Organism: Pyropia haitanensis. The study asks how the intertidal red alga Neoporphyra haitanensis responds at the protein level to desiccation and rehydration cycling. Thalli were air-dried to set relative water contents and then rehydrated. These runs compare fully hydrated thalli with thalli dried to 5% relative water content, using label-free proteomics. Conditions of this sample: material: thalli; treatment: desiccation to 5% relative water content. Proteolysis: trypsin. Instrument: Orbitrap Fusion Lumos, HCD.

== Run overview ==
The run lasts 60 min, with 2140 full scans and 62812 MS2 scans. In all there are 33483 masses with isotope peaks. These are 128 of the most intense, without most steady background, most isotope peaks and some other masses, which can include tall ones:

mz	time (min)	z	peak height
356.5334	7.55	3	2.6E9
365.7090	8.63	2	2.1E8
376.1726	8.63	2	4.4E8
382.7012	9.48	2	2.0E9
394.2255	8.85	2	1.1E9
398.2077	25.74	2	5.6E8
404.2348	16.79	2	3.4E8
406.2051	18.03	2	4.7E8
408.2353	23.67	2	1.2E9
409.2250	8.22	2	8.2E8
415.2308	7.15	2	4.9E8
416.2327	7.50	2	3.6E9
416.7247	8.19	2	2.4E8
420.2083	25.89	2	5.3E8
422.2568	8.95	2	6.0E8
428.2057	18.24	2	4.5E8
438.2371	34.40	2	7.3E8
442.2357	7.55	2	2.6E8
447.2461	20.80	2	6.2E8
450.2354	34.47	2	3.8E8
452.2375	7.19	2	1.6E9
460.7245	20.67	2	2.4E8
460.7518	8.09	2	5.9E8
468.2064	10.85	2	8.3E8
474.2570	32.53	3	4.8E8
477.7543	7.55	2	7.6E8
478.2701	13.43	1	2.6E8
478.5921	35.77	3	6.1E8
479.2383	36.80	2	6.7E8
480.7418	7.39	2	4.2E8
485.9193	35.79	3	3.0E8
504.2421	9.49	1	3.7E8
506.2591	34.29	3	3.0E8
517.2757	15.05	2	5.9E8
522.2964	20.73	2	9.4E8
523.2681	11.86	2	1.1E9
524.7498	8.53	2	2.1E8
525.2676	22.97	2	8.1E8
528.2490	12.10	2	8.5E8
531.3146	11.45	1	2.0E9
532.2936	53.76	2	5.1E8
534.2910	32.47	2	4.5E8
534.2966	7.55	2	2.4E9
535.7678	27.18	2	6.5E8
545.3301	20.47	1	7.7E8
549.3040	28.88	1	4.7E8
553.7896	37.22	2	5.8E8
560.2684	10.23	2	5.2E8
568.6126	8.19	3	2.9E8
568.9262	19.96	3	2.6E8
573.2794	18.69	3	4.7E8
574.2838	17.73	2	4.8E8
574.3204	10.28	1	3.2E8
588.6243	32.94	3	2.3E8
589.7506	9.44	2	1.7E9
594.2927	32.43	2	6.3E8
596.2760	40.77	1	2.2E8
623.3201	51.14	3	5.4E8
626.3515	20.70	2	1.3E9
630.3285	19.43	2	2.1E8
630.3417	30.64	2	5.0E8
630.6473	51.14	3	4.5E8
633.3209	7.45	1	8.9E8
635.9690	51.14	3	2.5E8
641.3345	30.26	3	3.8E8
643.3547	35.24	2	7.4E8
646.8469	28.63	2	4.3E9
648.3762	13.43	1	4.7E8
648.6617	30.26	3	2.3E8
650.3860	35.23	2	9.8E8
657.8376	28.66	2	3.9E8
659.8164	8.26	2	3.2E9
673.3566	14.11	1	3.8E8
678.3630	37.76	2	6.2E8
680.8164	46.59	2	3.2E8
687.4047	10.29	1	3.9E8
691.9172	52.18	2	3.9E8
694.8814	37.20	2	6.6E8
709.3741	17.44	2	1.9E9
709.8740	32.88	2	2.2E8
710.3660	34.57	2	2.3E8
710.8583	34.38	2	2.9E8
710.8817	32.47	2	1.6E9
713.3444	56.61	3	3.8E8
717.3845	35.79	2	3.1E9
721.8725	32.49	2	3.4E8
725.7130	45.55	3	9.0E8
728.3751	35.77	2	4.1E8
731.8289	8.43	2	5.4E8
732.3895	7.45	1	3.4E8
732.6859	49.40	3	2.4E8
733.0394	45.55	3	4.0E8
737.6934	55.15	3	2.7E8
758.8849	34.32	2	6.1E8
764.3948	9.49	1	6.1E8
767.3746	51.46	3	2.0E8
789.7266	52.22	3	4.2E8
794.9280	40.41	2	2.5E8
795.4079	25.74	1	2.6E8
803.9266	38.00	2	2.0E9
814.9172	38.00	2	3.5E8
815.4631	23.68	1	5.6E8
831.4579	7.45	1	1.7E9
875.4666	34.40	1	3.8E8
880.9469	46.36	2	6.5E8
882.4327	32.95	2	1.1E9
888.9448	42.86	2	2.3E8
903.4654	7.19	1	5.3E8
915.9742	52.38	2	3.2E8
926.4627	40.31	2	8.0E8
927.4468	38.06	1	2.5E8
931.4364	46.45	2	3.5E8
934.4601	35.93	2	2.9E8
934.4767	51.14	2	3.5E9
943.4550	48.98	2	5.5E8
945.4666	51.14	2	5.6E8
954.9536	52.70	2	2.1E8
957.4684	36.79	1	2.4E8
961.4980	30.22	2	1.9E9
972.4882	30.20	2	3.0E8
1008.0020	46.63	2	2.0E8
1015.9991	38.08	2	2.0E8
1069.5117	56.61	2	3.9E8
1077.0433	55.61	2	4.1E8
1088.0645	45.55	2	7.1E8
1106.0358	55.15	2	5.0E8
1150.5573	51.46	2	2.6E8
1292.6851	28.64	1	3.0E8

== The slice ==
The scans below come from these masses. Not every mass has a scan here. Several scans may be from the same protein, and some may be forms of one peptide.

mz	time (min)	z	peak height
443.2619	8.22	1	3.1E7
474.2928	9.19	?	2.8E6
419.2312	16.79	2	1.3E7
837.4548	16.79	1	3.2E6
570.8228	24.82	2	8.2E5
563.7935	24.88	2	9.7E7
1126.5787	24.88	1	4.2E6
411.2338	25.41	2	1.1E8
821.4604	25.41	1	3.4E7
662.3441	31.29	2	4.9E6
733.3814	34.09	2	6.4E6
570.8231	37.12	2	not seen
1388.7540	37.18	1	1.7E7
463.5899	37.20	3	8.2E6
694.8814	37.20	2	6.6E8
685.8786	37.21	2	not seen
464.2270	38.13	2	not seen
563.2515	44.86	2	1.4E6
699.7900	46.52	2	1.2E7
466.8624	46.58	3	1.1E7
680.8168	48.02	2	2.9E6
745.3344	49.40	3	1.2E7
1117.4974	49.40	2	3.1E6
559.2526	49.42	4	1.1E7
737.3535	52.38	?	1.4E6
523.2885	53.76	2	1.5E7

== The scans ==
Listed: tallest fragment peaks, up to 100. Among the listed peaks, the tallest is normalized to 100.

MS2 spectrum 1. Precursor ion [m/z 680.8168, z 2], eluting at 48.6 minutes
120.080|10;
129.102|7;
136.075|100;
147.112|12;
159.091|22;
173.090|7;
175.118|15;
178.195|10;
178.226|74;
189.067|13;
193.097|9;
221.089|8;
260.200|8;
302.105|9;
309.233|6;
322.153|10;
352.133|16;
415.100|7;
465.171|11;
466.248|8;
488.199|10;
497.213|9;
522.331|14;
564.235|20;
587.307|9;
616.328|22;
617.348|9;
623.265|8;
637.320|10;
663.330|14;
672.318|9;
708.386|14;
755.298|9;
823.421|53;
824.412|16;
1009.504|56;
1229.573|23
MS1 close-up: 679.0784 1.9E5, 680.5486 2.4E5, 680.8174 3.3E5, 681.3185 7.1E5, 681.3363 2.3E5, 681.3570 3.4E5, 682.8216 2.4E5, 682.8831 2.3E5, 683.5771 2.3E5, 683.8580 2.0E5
Fragment assignments: 129.102 = y(1)-H2O+ | 136.075 = immonium Y | 147.112 = y(1)+ | 159.091 = immonium W | 189.067 = b(2)+ | 260.200 = y(2)+ | 352.133 = b(3)+ | 522.331 = y(4)+ | 708.386 = y(6)+ | 823.421 = y(7)+ | 1009.504 = y(8)+ | 1229.573 = y(10)+
Best match: MGYWDADYVIK (0.99)

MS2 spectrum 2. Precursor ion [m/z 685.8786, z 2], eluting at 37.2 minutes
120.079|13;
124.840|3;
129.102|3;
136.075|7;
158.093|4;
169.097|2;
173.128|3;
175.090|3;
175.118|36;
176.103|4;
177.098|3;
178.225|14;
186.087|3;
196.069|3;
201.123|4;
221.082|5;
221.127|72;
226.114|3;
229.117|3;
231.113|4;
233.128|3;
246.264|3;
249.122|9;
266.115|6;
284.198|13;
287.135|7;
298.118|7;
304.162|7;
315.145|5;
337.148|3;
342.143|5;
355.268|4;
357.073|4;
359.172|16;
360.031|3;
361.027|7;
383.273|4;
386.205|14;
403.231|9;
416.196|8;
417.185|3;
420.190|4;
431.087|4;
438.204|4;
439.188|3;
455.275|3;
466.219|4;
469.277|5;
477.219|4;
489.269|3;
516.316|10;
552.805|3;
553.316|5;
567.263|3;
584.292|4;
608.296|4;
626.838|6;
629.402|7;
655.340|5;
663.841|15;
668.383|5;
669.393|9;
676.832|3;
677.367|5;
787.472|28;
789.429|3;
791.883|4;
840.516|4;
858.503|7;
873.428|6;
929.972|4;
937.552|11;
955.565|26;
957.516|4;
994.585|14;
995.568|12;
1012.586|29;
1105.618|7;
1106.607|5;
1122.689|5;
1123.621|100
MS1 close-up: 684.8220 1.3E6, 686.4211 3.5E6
Fragment assignments: 120.079 = immonium F | 158.093 = y(1)-NH3+ | 169.097 = int(PA) | 175.118 = y(1)+ | 186.087 = int(QG) | 201.123 = int(VE-CO) | 229.117 = int(VE) | 231.113 = b(2)+ | 284.198 = int(GLI) | 287.135 = y(2)-NH3+ | 304.162 = y(2)+ | 342.143 = b(3)-NH3+ | 359.172 = b(3)+ | 386.205 = y(3)-NH3+ | 403.231 = y(3)+ | 416.196 = b(4)+ | 469.277 = y(9)-H2O++ | 516.316 = y(4)+ | 567.263 = b(6)-NH3+ | 584.292 = b(6)+ | 629.402 = y(5)+ | 669.393 = y(6)-NH3+ | 677.367 = precursor-NH3++ | 787.472 = y(7)+ | 858.503 = y(8)+ | 937.552 = y(9)-H2O+ | 955.565 = y(9)+ | 994.585 = y(10)-H2O+ | 995.568 = y(10)-NH3+ | 1012.586 = y(10)+ | 1123.621 = y(11)-NH3+
Best match: T[Dehydrated]FQGPATGLIVER (0.75); alternatively anything else (0.25)

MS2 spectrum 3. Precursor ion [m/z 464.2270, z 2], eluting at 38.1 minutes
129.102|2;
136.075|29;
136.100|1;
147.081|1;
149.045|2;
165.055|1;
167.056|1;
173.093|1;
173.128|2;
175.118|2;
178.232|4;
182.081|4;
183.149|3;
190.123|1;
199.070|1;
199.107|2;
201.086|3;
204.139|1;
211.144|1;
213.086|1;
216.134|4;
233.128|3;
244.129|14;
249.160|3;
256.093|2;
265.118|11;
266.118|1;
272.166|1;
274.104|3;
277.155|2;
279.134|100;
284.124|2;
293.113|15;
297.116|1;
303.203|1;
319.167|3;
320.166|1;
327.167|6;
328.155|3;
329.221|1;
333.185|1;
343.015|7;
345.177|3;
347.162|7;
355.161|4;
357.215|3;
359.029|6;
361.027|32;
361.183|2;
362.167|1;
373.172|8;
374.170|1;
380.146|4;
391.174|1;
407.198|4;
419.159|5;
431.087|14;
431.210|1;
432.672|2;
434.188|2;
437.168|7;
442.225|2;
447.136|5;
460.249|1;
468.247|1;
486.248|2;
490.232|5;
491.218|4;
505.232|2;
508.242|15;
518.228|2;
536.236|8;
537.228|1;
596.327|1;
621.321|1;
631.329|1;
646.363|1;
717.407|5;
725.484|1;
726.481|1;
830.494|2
Fragment assignments: 136.075 = immonium Y | 182.081 = y(1)+ | 183.149 = int(IP-CO) | 211.144 = int(IP) | 244.129 = int(SGV) | 256.093 = int(ESG-H2O) | 265.118 = a(2)+ | 274.104 = int(ESG) | 279.134 = y(2)+ | 293.113 = b(2)+ | 357.215 = int(SGVI) | 373.172 = int(ESGV) | 380.146 = b(3)+ | 419.159 = b(4)-H2O+ | 437.168 = b(4)+ | 508.242 = a(5)+ | 518.228 = b(5)-H2O+ | 536.236 = b(5)+
Best match: YESGVIPY (0.98)

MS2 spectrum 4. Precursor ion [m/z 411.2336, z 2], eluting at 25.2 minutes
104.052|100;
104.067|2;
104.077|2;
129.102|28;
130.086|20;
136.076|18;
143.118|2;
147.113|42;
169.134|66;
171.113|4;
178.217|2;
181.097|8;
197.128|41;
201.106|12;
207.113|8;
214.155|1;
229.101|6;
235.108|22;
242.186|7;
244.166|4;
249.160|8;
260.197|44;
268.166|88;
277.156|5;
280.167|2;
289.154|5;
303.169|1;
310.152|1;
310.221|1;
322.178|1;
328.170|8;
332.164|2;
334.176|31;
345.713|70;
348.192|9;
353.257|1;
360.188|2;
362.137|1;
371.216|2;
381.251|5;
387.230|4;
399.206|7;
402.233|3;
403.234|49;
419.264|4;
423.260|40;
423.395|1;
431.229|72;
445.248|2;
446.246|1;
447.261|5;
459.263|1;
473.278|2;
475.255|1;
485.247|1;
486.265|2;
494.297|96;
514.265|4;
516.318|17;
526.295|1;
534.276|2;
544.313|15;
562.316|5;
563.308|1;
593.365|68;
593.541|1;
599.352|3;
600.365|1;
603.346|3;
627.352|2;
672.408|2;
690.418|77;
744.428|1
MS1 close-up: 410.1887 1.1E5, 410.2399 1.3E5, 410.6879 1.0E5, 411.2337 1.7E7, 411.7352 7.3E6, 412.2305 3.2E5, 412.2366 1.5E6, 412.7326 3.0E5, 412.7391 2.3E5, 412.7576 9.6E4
Fragment assignments: 104.052 = immonium M | 129.102 = y(1)-H2O+ | 130.086 = y(1)-NH3+ | 136.076 = immonium Y | 143.118 = int(VA-CO) | 147.113 = y(1)+ | 169.134 = int(PV-CO) | 171.113 = int(VA) | 197.128 = int(PV) | 201.106 = a(2)+ | 207.113 = int(AY-CO) | 229.101 = b(2)+ | 235.108 = int(AY) | 242.186 = y(2)-H2O+ | 249.160 = int(YL-CO) | 260.197 = y(2)+ | 268.166 = int(PVA) | 277.156 = int(YL) | 328.170 = b(3)+ | 334.176 = int(VAY) | 345.713 = y(6)++ | 348.192 = int(AYL) | 399.206 = b(4)+ | 423.260 = y(3)+ | 431.229 = int(PVAY) | 447.261 = int(VAYL) | 494.297 = y(4)+ | 544.313 = int(PVAYL) | 593.365 = y(5)+ | 690.418 = y(6)+
Best match: MPVAYLK (0.99)

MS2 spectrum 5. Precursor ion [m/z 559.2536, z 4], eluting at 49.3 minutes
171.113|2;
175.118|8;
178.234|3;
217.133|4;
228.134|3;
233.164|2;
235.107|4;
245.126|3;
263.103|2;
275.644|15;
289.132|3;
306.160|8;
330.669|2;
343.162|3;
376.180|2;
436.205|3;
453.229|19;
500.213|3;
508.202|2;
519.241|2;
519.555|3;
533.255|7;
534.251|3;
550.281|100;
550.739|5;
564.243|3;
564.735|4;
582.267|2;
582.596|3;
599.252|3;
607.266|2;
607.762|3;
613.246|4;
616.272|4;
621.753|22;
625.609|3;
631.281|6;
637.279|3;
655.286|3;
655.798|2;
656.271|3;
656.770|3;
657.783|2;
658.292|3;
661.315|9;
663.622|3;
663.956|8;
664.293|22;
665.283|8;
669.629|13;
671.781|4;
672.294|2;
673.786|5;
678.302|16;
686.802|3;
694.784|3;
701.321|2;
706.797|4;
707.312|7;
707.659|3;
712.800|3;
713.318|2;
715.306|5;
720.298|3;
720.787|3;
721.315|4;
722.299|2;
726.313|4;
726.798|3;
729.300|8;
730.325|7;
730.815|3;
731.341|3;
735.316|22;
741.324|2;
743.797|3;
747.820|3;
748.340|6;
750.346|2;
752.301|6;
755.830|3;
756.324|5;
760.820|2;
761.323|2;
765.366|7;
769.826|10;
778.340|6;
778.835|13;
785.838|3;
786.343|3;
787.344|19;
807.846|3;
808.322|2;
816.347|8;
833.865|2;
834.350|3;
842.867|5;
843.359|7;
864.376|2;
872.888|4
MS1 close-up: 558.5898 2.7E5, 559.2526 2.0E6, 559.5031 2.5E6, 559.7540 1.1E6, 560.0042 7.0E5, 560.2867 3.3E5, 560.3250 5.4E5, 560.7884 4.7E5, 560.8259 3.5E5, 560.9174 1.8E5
Fragment assignments: 171.113 = int(GL) | 175.118 = y(1)+ | 228.134 = b(3)+ | 235.107 = int(DF-CO) | 263.103 = int(DF) | 275.644 = y(4)++ | 289.132 = y(2)-NH3+ | 306.160 = y(2)+ | 343.162 = b(4)+ | 436.205 = y(3)-NH3+ | 453.229 = y(3)+ | 500.213 = b(9)++ | 533.255 = y(4)-NH3+ | 550.281 = y(4)+ | 564.735 = b(10)++ | 582.267 = y(14)+++ | 582.596 = y(14)+++ isotope | 613.246 = b(11)-NH3++ | 621.753 = b(11)++ | 631.281 = y(15)+++ | 661.315 = y(5)-NH3+ | 669.629 = y(16)+++ | 678.302 = b(12)++ | 707.312 = y(17)+++ | 726.313 = y(18)+++ | 726.798 = b(13)-NH3++ | 735.316 = b(13)++ | 743.797 = y(12)-NH3++ | 748.340 = y(6)-NH3+ | 752.301 = y(12)++ | 765.366 = y(6)+ | 769.826 = b(14)-H2O++ | 778.835 = b(14)++ | 807.846 = y(13)-NH3++ | 816.347 = y(13)++ | 833.865 = b(15)-H2O++ | 834.350 = b(15)-NH3++ | 842.867 = b(15)++ | 864.376 = y(14)-NH3++ | 872.888 = y(14)++
Best match: GGLDFLKDDENINSQPFMR + a calcium ion in place of two protons (+37.947 Da) (site open) (0.90)

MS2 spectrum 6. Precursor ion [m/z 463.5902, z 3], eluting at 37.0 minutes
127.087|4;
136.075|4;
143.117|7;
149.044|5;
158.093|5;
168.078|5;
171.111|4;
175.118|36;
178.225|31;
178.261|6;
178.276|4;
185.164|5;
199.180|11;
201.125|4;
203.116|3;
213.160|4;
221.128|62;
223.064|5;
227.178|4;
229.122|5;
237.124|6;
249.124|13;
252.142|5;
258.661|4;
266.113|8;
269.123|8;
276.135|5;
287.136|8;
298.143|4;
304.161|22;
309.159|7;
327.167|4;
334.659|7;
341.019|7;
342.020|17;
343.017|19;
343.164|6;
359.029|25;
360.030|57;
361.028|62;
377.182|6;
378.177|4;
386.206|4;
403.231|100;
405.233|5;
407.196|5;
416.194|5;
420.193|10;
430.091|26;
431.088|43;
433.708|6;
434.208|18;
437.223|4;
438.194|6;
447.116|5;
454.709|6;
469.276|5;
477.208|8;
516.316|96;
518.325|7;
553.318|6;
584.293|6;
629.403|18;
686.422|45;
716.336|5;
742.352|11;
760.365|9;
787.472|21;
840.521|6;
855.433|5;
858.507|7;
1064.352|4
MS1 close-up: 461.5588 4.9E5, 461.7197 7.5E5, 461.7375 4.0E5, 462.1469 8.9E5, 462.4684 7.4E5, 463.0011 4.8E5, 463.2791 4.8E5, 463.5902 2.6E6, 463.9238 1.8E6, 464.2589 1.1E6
Fragment assignments: 158.093 = y(1)-NH3+ | 175.118 = y(1)+ | 185.164 = int(IV-CO) | 199.180 = int(LI-CO) | 213.160 = int(IV) | 221.128 = a(2)+ | 227.178 = int(LI) | 249.124 = b(2)+ | 258.661 = y(4)++ | 276.135 = int(FQ) | 287.136 = y(2)-NH3+ | 304.161 = y(2)+ | 327.167 = int(GPAT) | 377.182 = b(3)+ | 386.206 = y(3)-NH3+ | 403.231 = y(3)+ | 416.194 = b(4)-H2O+ | 434.208 = b(4)+ | 469.276 = y(9)-H2O++ | 516.316 = y(4)+ | 629.403 = y(5)+ | 686.422 = y(6)+ | 742.352 = b(8)-H2O+ | 760.365 = b(8)+ | 787.472 = y(7)+ | 855.433 = b(9)-H2O+ | 858.507 = y(8)+
Best match: TFQGPATGLIVER (0.99)

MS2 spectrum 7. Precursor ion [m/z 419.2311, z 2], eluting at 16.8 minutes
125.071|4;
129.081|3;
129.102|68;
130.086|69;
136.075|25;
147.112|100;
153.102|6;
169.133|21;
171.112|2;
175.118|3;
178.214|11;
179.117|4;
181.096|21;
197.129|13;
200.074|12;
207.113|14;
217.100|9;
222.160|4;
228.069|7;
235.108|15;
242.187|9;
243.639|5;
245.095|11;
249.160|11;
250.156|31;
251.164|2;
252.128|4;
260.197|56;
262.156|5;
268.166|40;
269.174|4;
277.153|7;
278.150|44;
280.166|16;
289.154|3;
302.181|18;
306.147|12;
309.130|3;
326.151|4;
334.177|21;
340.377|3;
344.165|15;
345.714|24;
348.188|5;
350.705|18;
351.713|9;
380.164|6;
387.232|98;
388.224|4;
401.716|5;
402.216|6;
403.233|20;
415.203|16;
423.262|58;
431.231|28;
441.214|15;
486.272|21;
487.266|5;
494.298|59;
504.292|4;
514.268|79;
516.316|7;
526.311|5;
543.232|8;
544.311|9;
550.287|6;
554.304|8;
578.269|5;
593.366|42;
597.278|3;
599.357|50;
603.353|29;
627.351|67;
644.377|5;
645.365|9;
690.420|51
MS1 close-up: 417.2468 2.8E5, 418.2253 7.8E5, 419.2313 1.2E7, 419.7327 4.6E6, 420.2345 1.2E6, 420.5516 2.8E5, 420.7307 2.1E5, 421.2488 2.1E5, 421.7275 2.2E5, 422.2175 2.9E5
Compared with scan 4, this peptide measures about 16.00 Da heavier. Recurring here: scan 4's y(1)+, y(2)+, y(3)+, y(4)+, y(5)+, y(6)+ and y(6)++. Shifted by that mass: that scan's b(2)+ to 245.095, b(3)+ to 344.165, b(4)+ to 415.203.
Fragment assignments: 129.102 = y(1)-H2O+ | 130.086 = y(1)-NH3+ | 136.075 = immonium Y | 147.112 = y(1)+ | 181.096 = b(2)-CH4SO+ | 217.100 = a(2)+ | 242.187 = y(2)-H2O+ | 245.095 = b(2)+ | 260.197 = y(2)+ | 268.166 = int(PVA) | 280.166 = b(3)-CH4SO+ | 326.151 = b(3)-H2O+ | 334.177 = int(VAY) | 344.165 = b(3)+ | 345.714 = y(6)++ | 387.232 = precursor-CH4SO++ | 415.203 = b(4)+ | 423.262 = y(3)+ | 431.231 = int(PVAY) | 494.298 = y(4)+ | 514.268 = b(5)-CH4SO+ | 544.311 = int(PVAYL) | 578.269 = b(5)+ | 593.366 = y(5)+ | 627.351 = b(6)-CH4SO+ | 690.420 = y(6)+
Best match: M[Oxidation]PVAYLK (0.99)

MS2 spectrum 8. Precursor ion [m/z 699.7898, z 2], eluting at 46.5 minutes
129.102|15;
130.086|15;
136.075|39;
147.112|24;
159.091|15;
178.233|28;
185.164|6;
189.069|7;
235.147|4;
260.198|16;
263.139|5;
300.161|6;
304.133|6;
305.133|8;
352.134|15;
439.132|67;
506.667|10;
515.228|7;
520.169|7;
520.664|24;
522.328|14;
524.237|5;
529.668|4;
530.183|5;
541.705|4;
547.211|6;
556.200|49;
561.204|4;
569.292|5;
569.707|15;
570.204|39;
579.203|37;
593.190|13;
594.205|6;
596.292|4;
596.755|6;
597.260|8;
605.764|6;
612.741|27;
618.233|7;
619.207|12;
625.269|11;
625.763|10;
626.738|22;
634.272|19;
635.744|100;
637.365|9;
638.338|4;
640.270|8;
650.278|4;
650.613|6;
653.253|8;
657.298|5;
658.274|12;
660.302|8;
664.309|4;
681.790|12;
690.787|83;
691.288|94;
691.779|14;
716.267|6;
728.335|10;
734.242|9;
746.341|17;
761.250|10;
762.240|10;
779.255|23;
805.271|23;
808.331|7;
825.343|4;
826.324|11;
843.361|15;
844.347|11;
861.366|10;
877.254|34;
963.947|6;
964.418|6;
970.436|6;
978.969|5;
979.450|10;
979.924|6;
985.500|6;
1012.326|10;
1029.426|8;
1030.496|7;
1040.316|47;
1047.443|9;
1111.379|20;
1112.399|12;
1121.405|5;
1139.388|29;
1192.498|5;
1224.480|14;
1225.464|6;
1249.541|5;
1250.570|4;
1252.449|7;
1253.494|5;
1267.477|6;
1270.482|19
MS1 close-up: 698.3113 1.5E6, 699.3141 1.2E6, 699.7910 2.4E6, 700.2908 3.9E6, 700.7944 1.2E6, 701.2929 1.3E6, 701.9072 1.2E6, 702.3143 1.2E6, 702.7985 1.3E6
Relative to scan 1, the neutral mass is about 37.95 Da heavier. Recurring here: that scan's b(2)+, b(3)+, y(1)+, y(2)+ and y(4)+. Shifted by that mass: scan 1's y(6)+ to 746.341, y(7)+ to 861.366, y(8)+ to 1047.443.
Fragment assignments: 129.102 = y(1)-H2O+ | 130.086 = y(1)-NH3+ | 136.075 = immonium Y | 147.112 = y(1)+ | 159.091 = immonium W | 189.069 = b(2)+ | 235.147 = int(YV-CO) | 260.198 = y(2)+ | 263.139 = int(YV) | 352.134 = b(3)+ | 515.228 = y(8)-H2O++ | 522.328 = y(4)+ | 596.755 = y(9)-H2O++ | 597.260 = y(9)-H2O++ isotope | 605.764 = y(9)++ | 625.269 = y(10)-H2O++ | 625.763 = y(10)-NH3++ | 634.272 = y(10)++ | 657.298 = y(5)-H2O+ | 658.274 = y(5)-NH3+ | 690.787 = precursor-H2O++ | 691.288 = precursor-NH3++ | 728.335 = y(6)-H2O+ | 746.341 = y(6)+ | 843.361 = y(7)-H2O+ | 844.347 = y(7)-NH3+ | 861.366 = y(7)+ | 877.254 = b(7)+ | 1012.326 = a(8)+ | 1029.426 = y(8)-H2O+ | 1040.316 = b(8)+ | 1047.443 = y(8)+ | 1139.388 = b(9)+ | 1192.498 = y(9)-H2O+ | 1224.480 = a(10)+ | 1249.541 = y(10)-H2O+ | 1252.449 = b(10)+
Best match: MGYWDADYVIK + a calcium ion in place of two protons (+37.947 Da) (site open) (0.90)

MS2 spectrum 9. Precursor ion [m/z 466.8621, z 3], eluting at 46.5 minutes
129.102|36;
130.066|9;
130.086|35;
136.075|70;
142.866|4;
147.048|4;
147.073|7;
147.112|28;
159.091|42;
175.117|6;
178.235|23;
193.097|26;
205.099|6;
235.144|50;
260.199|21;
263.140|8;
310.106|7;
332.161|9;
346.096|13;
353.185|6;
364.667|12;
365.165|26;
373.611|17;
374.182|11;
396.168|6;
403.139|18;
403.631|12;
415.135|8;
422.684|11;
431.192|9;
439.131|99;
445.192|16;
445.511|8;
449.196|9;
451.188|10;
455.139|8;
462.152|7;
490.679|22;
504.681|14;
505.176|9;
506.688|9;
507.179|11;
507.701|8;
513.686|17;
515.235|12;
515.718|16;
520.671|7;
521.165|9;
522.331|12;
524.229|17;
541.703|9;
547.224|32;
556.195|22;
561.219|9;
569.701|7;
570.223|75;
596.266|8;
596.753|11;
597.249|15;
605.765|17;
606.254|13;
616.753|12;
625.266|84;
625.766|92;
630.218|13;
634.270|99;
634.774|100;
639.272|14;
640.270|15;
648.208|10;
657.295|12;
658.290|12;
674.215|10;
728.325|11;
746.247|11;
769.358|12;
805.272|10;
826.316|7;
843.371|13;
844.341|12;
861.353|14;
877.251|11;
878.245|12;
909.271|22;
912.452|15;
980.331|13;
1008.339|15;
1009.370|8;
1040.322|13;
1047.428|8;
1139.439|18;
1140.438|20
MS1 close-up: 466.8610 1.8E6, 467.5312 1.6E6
Same neutral mass as scan 8, at another charge and at about the same time. A modification may sit on another residue here, which would move the fragments between the two sites. Shared peaks include scan 8's b(8)+, y(1)+, y(2)+, y(4)+, y(7)+, y(8)+, y(9)++ and y(10)++.
Fragment assignments: 129.102 = y(1)-H2O+ | 130.086 = y(1)-NH3+ | 136.075 = immonium Y | 147.112 = y(1)+ | 159.091 = immonium W | 260.199 = y(2)+ | 422.684 = y(7)-NH3++ | 431.192 = y(7)++ | 515.718 = y(8)-NH3++ | 522.331 = y(4)+ | 524.229 = y(8)++ | 596.753 = y(9)-H2O++ | 597.249 = y(9)-NH3++ | 605.765 = y(9)++ | 625.266 = y(10)-H2O++ | 625.766 = y(10)-NH3++ | 634.270 = y(10)++ | 634.774 = y(10)++ isotope | 843.371 = y(7)-H2O+ | 844.341 = y(7)-NH3+ | 861.353 = y(7)+ | 877.251 = b(7)+ | 1040.322 = b(8)+ | 1047.428 = y(8)+
Best match: MGYWDADYVIK and a calcium ion in place of two protons (+37.947 Da), position not fixed by the fragments (0.90)

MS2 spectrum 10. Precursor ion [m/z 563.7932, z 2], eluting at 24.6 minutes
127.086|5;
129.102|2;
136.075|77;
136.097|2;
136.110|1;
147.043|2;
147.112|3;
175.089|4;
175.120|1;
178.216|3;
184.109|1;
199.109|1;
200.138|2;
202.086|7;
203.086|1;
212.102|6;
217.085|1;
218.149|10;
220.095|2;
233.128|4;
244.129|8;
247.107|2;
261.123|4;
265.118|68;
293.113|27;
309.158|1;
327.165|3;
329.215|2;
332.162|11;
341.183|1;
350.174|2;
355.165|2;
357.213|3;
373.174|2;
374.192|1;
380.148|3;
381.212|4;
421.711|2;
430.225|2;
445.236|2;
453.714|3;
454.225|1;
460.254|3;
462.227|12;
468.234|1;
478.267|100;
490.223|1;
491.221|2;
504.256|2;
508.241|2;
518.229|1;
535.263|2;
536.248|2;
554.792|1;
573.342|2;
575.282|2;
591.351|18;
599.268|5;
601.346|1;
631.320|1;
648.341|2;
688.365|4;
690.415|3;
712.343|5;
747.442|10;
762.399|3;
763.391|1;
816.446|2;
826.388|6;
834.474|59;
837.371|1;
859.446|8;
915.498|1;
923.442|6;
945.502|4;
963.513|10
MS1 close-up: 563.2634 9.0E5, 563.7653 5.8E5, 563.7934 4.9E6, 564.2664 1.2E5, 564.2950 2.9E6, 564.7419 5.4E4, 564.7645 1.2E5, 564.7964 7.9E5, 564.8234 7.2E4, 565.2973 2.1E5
Relative to scan 3, this peptide measures about 199.13 Da heavier. Shared peaks include scan 3's b(2)+ and b(3)+. Moved by the same mass: scan 3's y(1)+ to 381.212 (y(3)+ here), y(2)+ to 478.267 (y(4)+ here).
Fragment assignments: 129.102 = y(1)-H2O+ | 136.075 = immonium Y | 147.112 = y(1)+ | 200.138 = y(2)-H2O+ | 218.149 = y(2)+ | 233.128 = int(PY-CO) | 244.129 = int(SGV) | 261.123 = int(PY) | 265.118 = a(2)+ | 293.113 = b(2)+ | 332.162 = int(PYA) | 357.213 = int(SGVI) | 373.174 = int(ESGV) | 380.148 = b(3)+ | 381.212 = y(3)+ | 460.254 = y(4)-H2O+ | 478.267 = y(4)+ | 518.229 = b(5)-H2O+ | 554.792 = precursor-H2O++ | 591.351 = y(5)+ | 690.415 = y(6)+ | 747.442 = y(7)+ | 834.474 = y(8)+ | 945.502 = y(9)-H2O+ | 963.513 = y(9)+
Best match: YESGVIPYAK (0.99)

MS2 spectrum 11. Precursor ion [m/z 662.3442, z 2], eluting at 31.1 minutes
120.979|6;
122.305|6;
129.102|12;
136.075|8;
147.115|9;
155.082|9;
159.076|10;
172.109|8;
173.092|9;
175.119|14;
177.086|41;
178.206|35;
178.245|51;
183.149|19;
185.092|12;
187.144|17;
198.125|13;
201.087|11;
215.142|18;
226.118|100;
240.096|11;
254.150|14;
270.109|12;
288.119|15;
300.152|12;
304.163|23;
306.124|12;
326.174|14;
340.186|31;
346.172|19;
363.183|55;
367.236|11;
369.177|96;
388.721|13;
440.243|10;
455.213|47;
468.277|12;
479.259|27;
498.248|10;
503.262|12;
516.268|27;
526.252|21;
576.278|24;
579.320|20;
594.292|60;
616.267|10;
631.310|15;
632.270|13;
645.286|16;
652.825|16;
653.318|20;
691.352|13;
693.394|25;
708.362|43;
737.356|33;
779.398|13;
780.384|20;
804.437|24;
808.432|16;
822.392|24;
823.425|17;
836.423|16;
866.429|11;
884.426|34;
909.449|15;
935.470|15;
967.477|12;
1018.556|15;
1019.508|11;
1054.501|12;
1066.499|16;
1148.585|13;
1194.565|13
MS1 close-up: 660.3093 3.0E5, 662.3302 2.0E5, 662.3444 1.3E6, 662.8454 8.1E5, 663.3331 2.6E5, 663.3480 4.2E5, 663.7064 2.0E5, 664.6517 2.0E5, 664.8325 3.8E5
Fragment assignments: 159.076 = y(2)-H2O+ | 177.086 = y(2)+ | 187.144 = a(2)+ | 215.142 = b(2)+ | 288.119 = y(3)-H2O+ | 306.124 = y(3)+ | 440.243 = b(4)+ | 498.248 = y(5)-H2O+ | 516.268 = y(5)+ | 693.394 = b(7)+ | 808.432 = b(8)+ | 866.429 = y(9)-H2O+ | 884.426 = y(9)+ | 1018.556 = b(10)+
Best match: ITPQPGVDPIEAS (0.99)

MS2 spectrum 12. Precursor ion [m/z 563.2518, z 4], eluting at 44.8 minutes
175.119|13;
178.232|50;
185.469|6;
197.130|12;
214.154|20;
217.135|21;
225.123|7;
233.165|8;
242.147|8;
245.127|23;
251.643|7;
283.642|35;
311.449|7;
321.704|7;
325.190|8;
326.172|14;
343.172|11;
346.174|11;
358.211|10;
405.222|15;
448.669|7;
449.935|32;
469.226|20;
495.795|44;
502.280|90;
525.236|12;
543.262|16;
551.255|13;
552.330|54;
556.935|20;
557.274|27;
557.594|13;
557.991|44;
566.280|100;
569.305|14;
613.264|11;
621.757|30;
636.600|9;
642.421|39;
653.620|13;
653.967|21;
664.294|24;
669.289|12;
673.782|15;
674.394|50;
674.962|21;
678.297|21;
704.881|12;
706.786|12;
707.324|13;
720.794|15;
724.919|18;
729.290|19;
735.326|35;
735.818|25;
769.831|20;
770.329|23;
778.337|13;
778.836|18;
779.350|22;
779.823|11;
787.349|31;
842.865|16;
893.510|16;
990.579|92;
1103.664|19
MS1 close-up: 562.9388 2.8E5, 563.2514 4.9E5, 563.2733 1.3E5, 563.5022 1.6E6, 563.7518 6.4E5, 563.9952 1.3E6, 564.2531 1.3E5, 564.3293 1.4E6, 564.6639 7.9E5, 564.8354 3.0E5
Fragment assignments: 175.119 = y(1)+ | 251.643 = y(4)-CH4SO++ | 283.642 = y(4)++ | 469.226 = y(3)+ | 502.280 = y(4)-CH4SO+ | 566.280 = y(4)+ | 621.757 = b(11)++ | 669.289 = b(12)-H2O++ | 674.962 = y(16)+++ | 678.297 = b(12)++ | 735.326 = b(13)++ | 769.831 = b(14)-H2O++ | 770.329 = b(14)-NH3++ | 778.836 = b(14)++ | 842.865 = b(15)++
Best match: GGLDFLKDDENINSQPFM[Oxidation]R, carrying a calcium ion in place of two protons (+37.947 Da) at an undetermined site (0.40); alternatively anything else (0.60)

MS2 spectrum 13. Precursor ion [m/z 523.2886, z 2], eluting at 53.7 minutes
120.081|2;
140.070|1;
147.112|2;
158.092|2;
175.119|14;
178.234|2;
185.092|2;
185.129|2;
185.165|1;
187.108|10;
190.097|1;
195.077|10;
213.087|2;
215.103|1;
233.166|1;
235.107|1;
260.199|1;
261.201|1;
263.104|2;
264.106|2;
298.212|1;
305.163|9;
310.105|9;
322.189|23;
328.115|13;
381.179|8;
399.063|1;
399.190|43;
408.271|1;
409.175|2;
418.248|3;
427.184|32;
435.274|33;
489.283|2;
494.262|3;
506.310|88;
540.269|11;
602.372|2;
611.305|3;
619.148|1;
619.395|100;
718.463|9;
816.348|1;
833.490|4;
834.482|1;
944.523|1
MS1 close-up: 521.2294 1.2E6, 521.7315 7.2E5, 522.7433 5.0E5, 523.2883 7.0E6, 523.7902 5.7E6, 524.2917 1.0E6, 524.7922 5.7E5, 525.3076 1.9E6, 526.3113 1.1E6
Fragment assignments: 120.081 = immonium F | 158.092 = y(1)-NH3+ | 175.119 = y(1)+ | 185.092 = a(2)+ | 185.129 = int(LA) | 187.108 = int(DV-CO) | 195.077 = b(2)-H2O+ | 213.087 = b(2)+ | 215.103 = int(DV) | 298.212 = int(LAL) | 305.163 = y(2)-NH3+ | 310.105 = b(3)-H2O+ | 322.189 = y(2)+ | 328.115 = b(3)+ | 399.190 = a(4)+ | 409.175 = b(4)-H2O+ | 418.248 = y(3)-NH3+ | 427.184 = b(4)+ | 435.274 = y(3)+ | 489.283 = y(4)-NH3+ | 506.310 = y(4)+ | 540.269 = b(5)+ | 602.372 = y(5)-NH3+ | 611.305 = b(6)+ | 619.395 = y(5)+ | 718.463 = y(6)+ | 833.490 = y(7)+
Best match: ET[Dehydrated]DVLALFR (0.70); alternatively E[Dehydrated]TDVLALFR (0.20)

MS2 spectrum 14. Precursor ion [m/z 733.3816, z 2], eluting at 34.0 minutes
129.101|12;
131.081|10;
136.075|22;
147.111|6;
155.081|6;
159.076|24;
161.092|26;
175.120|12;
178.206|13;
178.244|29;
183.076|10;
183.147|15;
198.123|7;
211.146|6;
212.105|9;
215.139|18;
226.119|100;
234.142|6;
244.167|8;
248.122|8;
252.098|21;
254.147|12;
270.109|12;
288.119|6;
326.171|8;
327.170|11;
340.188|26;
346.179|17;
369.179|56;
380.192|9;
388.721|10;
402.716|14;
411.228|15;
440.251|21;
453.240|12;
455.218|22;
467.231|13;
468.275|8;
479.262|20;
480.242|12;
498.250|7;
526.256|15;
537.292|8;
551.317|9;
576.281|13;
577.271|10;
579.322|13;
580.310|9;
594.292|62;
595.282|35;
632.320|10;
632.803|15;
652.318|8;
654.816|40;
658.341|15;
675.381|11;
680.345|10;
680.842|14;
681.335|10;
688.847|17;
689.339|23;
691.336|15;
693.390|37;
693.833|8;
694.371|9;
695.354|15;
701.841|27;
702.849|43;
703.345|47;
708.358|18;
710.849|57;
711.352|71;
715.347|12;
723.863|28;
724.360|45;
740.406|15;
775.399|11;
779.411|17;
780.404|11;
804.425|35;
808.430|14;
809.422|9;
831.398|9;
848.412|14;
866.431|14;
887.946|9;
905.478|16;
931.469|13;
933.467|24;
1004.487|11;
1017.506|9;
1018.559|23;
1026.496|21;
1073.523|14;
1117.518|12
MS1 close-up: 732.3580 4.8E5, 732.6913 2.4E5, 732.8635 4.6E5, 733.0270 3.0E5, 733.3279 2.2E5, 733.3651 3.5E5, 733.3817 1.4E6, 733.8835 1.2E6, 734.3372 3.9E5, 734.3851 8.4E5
Compared with scan 11, the neutral mass is about 142.07 Da heavier. Recurring here: scan 11's b(2)+, b(4)+, b(7)+, b(8)+ and b(10)+. Moved by the same mass: scan 11's y(5)+ to 658.341 (y(7)+ here), y(9)+ to 1026.496 (y(11)+ here).
Fragment assignments: 161.092 = y(2)+ | 215.139 = b(2)+ | 248.122 = y(3)+ | 440.251 = b(4)+ | 658.341 = y(7)+ | 675.381 = b(7)-H2O+ | 693.390 = b(7)+ | 808.430 = b(8)+ | 905.478 = b(9)+ | 1018.559 = b(10)+ | 1026.496 = y(11)+
Best match: ITPQPGVDPIEASAA (0.90)

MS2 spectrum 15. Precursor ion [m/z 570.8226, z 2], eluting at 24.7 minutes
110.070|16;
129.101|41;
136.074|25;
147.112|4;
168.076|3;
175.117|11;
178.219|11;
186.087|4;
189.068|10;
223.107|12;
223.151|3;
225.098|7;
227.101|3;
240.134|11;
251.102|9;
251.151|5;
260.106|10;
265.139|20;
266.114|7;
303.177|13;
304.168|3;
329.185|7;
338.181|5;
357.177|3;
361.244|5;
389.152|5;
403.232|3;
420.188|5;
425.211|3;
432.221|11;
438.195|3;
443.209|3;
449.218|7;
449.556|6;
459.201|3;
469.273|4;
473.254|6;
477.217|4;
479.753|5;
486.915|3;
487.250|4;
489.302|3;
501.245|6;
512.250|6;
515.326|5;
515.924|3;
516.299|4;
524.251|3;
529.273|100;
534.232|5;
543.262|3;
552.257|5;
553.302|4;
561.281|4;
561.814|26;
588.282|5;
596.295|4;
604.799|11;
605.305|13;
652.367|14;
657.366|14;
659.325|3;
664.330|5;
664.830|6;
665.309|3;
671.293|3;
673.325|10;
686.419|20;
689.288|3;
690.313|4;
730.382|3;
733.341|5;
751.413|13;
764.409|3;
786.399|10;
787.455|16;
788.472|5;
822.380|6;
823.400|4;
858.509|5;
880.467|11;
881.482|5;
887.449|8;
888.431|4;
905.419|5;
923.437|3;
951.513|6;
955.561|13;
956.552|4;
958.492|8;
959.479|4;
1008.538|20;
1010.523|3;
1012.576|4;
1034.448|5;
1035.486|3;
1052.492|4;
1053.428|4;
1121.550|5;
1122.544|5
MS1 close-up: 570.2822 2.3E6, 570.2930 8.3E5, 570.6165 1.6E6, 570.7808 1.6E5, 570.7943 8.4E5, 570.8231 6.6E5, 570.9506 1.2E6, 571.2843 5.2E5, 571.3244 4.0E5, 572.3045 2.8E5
Relative to scan 6, the neutral mass is about 248.12 Da lighter. Recurring here: that scan's y(1)+, y(3)+, y(6)+, y(7)+ and y(8)+. Moved by the same mass: scan 6's b(4)+ to 186.087 (b(2)+ here), b(8)+ to 512.250 (b(6)+ here).
Fragment assignments: 168.076 = b(2)-H2O+ | 175.117 = y(1)+ | 186.087 = b(2)+ | 266.114 = b(3)-NH3+ | 403.232 = y(3)+ | 438.195 = b(5)-NH3+ | 469.273 = y(9)-H2O++ | 512.250 = b(6)+ | 561.814 = precursor-H2O++ | 686.419 = y(6)+ | 787.455 = y(7)+ | 858.509 = y(8)+ | 955.561 = y(9)+ | 1012.576 = y(10)+
Best match: QGPATGLIVER (0.99)

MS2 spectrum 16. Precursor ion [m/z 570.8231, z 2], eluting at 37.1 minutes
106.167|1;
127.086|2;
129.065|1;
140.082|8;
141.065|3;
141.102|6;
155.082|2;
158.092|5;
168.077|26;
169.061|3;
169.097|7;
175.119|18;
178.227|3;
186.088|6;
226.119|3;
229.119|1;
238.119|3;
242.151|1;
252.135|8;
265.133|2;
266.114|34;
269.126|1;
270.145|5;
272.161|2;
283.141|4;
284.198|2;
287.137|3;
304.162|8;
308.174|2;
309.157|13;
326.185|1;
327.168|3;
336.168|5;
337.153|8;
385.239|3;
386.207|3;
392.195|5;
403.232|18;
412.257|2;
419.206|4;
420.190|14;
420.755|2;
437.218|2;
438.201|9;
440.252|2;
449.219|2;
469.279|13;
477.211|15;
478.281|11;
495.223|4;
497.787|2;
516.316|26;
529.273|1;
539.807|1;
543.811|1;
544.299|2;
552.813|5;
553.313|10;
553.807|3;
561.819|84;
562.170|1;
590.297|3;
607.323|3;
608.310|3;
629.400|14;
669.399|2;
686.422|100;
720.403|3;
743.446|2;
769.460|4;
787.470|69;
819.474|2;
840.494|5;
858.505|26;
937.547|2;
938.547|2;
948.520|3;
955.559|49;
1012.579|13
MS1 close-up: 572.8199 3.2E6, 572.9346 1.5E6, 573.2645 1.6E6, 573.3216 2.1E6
Same precursor as scan 15, but 12 min later. The peaks in common include scan 15's b(2)+, y(1)+, y(3)+, y(6)+, y(7)+, y(8)+, y(9)+ and y(10)+.
Fragment assignments: 127.086 = int(GP-CO) | 141.102 = int(PA-CO) | 155.082 = int(GP) | 158.092 = a(2)+ | 168.077 = b(2)-H2O+ | 169.061 = b(2)-NH3+ | 169.097 = int(PA) | 175.119 = y(1)+ | 186.088 = b(2)+ | 226.119 = int(GPA) | 229.119 = int(VE) | 252.135 = int(PAT-H2O) | 265.133 = b(3)-H2O+ | 266.114 = b(3)-NH3+ | 270.145 = int(PAT) | 272.161 = int(TGL) | 283.141 = b(3)+ | 284.198 = int(GLI) | 287.137 = y(2)-NH3+ | 304.162 = y(2)+ | 327.168 = int(GPAT) | 336.168 = b(4)-H2O+ | 337.153 = b(4)-NH3+ | 386.207 = y(3)-NH3+ | 403.232 = y(3)+ | 420.755 = y(8)-H2O++ | 437.218 = b(5)-H2O+ | 438.201 = b(5)-NH3+ | 440.252 = int(PATGL) | 469.279 = y(9)-H2O++ | 478.281 = y(9)++ | 495.223 = b(6)-NH3+ | 497.787 = y(10)-H2O++ | 516.316 = y(4)+ | 561.819 = precursor-H2O++ | 607.323 = b(7)-H2O+ | 608.310 = b(7)-NH3+ | 629.400 = y(5)+ | 669.399 = y(6)-NH3+ | 686.422 = y(6)+ | 720.403 = b(8)-H2O+ | 769.460 = y(7)-H2O+ | 787.470 = y(7)+ | 819.474 = b(9)-H2O+ | 840.494 = y(8)-H2O+ | 858.505 = y(8)+ | 937.547 = y(9)-H2O+ | 938.547 = y(9)-H2O+ isotope | 948.520 = b(10)-H2O+ | 955.559 = y(9)+ | 1012.579 = y(10)+
Best match: QGPATGLIVER (0.99)

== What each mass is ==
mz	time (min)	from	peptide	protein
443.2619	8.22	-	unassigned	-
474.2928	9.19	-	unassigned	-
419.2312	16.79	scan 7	M[Oxidation]PVAYLK	rbcL
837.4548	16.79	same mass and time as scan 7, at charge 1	M[Oxidation]PVAYLK	rbcL
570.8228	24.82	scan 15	QGPATGLIVER	rbcL
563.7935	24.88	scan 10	YESGVIPYAK	rbcL
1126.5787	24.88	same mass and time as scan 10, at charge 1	YESGVIPYAK	rbcL
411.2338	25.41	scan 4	MPVAYLK	rbcL
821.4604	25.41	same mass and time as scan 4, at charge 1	MPVAYLK	rbcL
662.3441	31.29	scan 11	ITPQPGVDPIEAS	rbcL
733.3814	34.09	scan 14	ITPQPGVDPIEASAA	rbcL
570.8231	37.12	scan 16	QGPATGLIVER	rbcL
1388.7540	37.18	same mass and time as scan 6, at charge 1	TFQGPATGLIVER	rbcL
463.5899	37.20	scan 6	TFQGPATGLIVER	rbcL
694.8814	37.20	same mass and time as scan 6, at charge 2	TFQGPATGLIVER	rbcL
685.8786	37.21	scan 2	T[Dehydrated]FQGPATGLIVER (uncertain)	rbcL, if the peptide is right
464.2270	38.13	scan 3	YESGVIPY	rbcL
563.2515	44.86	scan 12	GGLDFLKDDENINSQPFM[Oxidation]R plus a calcium ion in place of two protons (+37.947 Da), site not determined (only a guess)	rbcL, if the peptide is right
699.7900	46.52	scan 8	MGYWDADYVIK plus a calcium ion in place of two protons (+37.947 Da), site not determined	rbcL
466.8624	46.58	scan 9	MGYWDADYVIK, carrying a calcium ion in place of two protons (+37.947 Da) at an undetermined site	rbcL
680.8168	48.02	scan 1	MGYWDADYVIK	rbcL
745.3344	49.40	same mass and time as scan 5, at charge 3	GGLDFLKDDENINSQPFMR with a calcium ion in place of two protons (+37.947 Da); the site is not settled	rbcL
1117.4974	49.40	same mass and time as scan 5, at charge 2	GGLDFLKDDENINSQPFMR with a calcium ion in place of two protons (+37.947 Da) (unlocalised)	rbcL
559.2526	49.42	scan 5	GGLDFLKDDENINSQPFMR with a calcium ion in place of two protons (+37.947 Da); the site is not settled	rbcL
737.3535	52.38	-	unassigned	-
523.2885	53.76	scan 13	ET[Dehydrated]DVLALFR (site uncertain)	rbcL

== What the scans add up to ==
- Scans 1, 3, 4, 5, 6, 7, 8, 9, 10, 11, 13, 14, 15 and 16: 10 peptides of Ribulose bisphosphate carboxylase large chain (rbcL, Q760R5, Pyropia haitanensis). These scans cover residues 16-60, 144-163 and 199-217 of its 488 residues. Scans 2 and 12 may belong here too.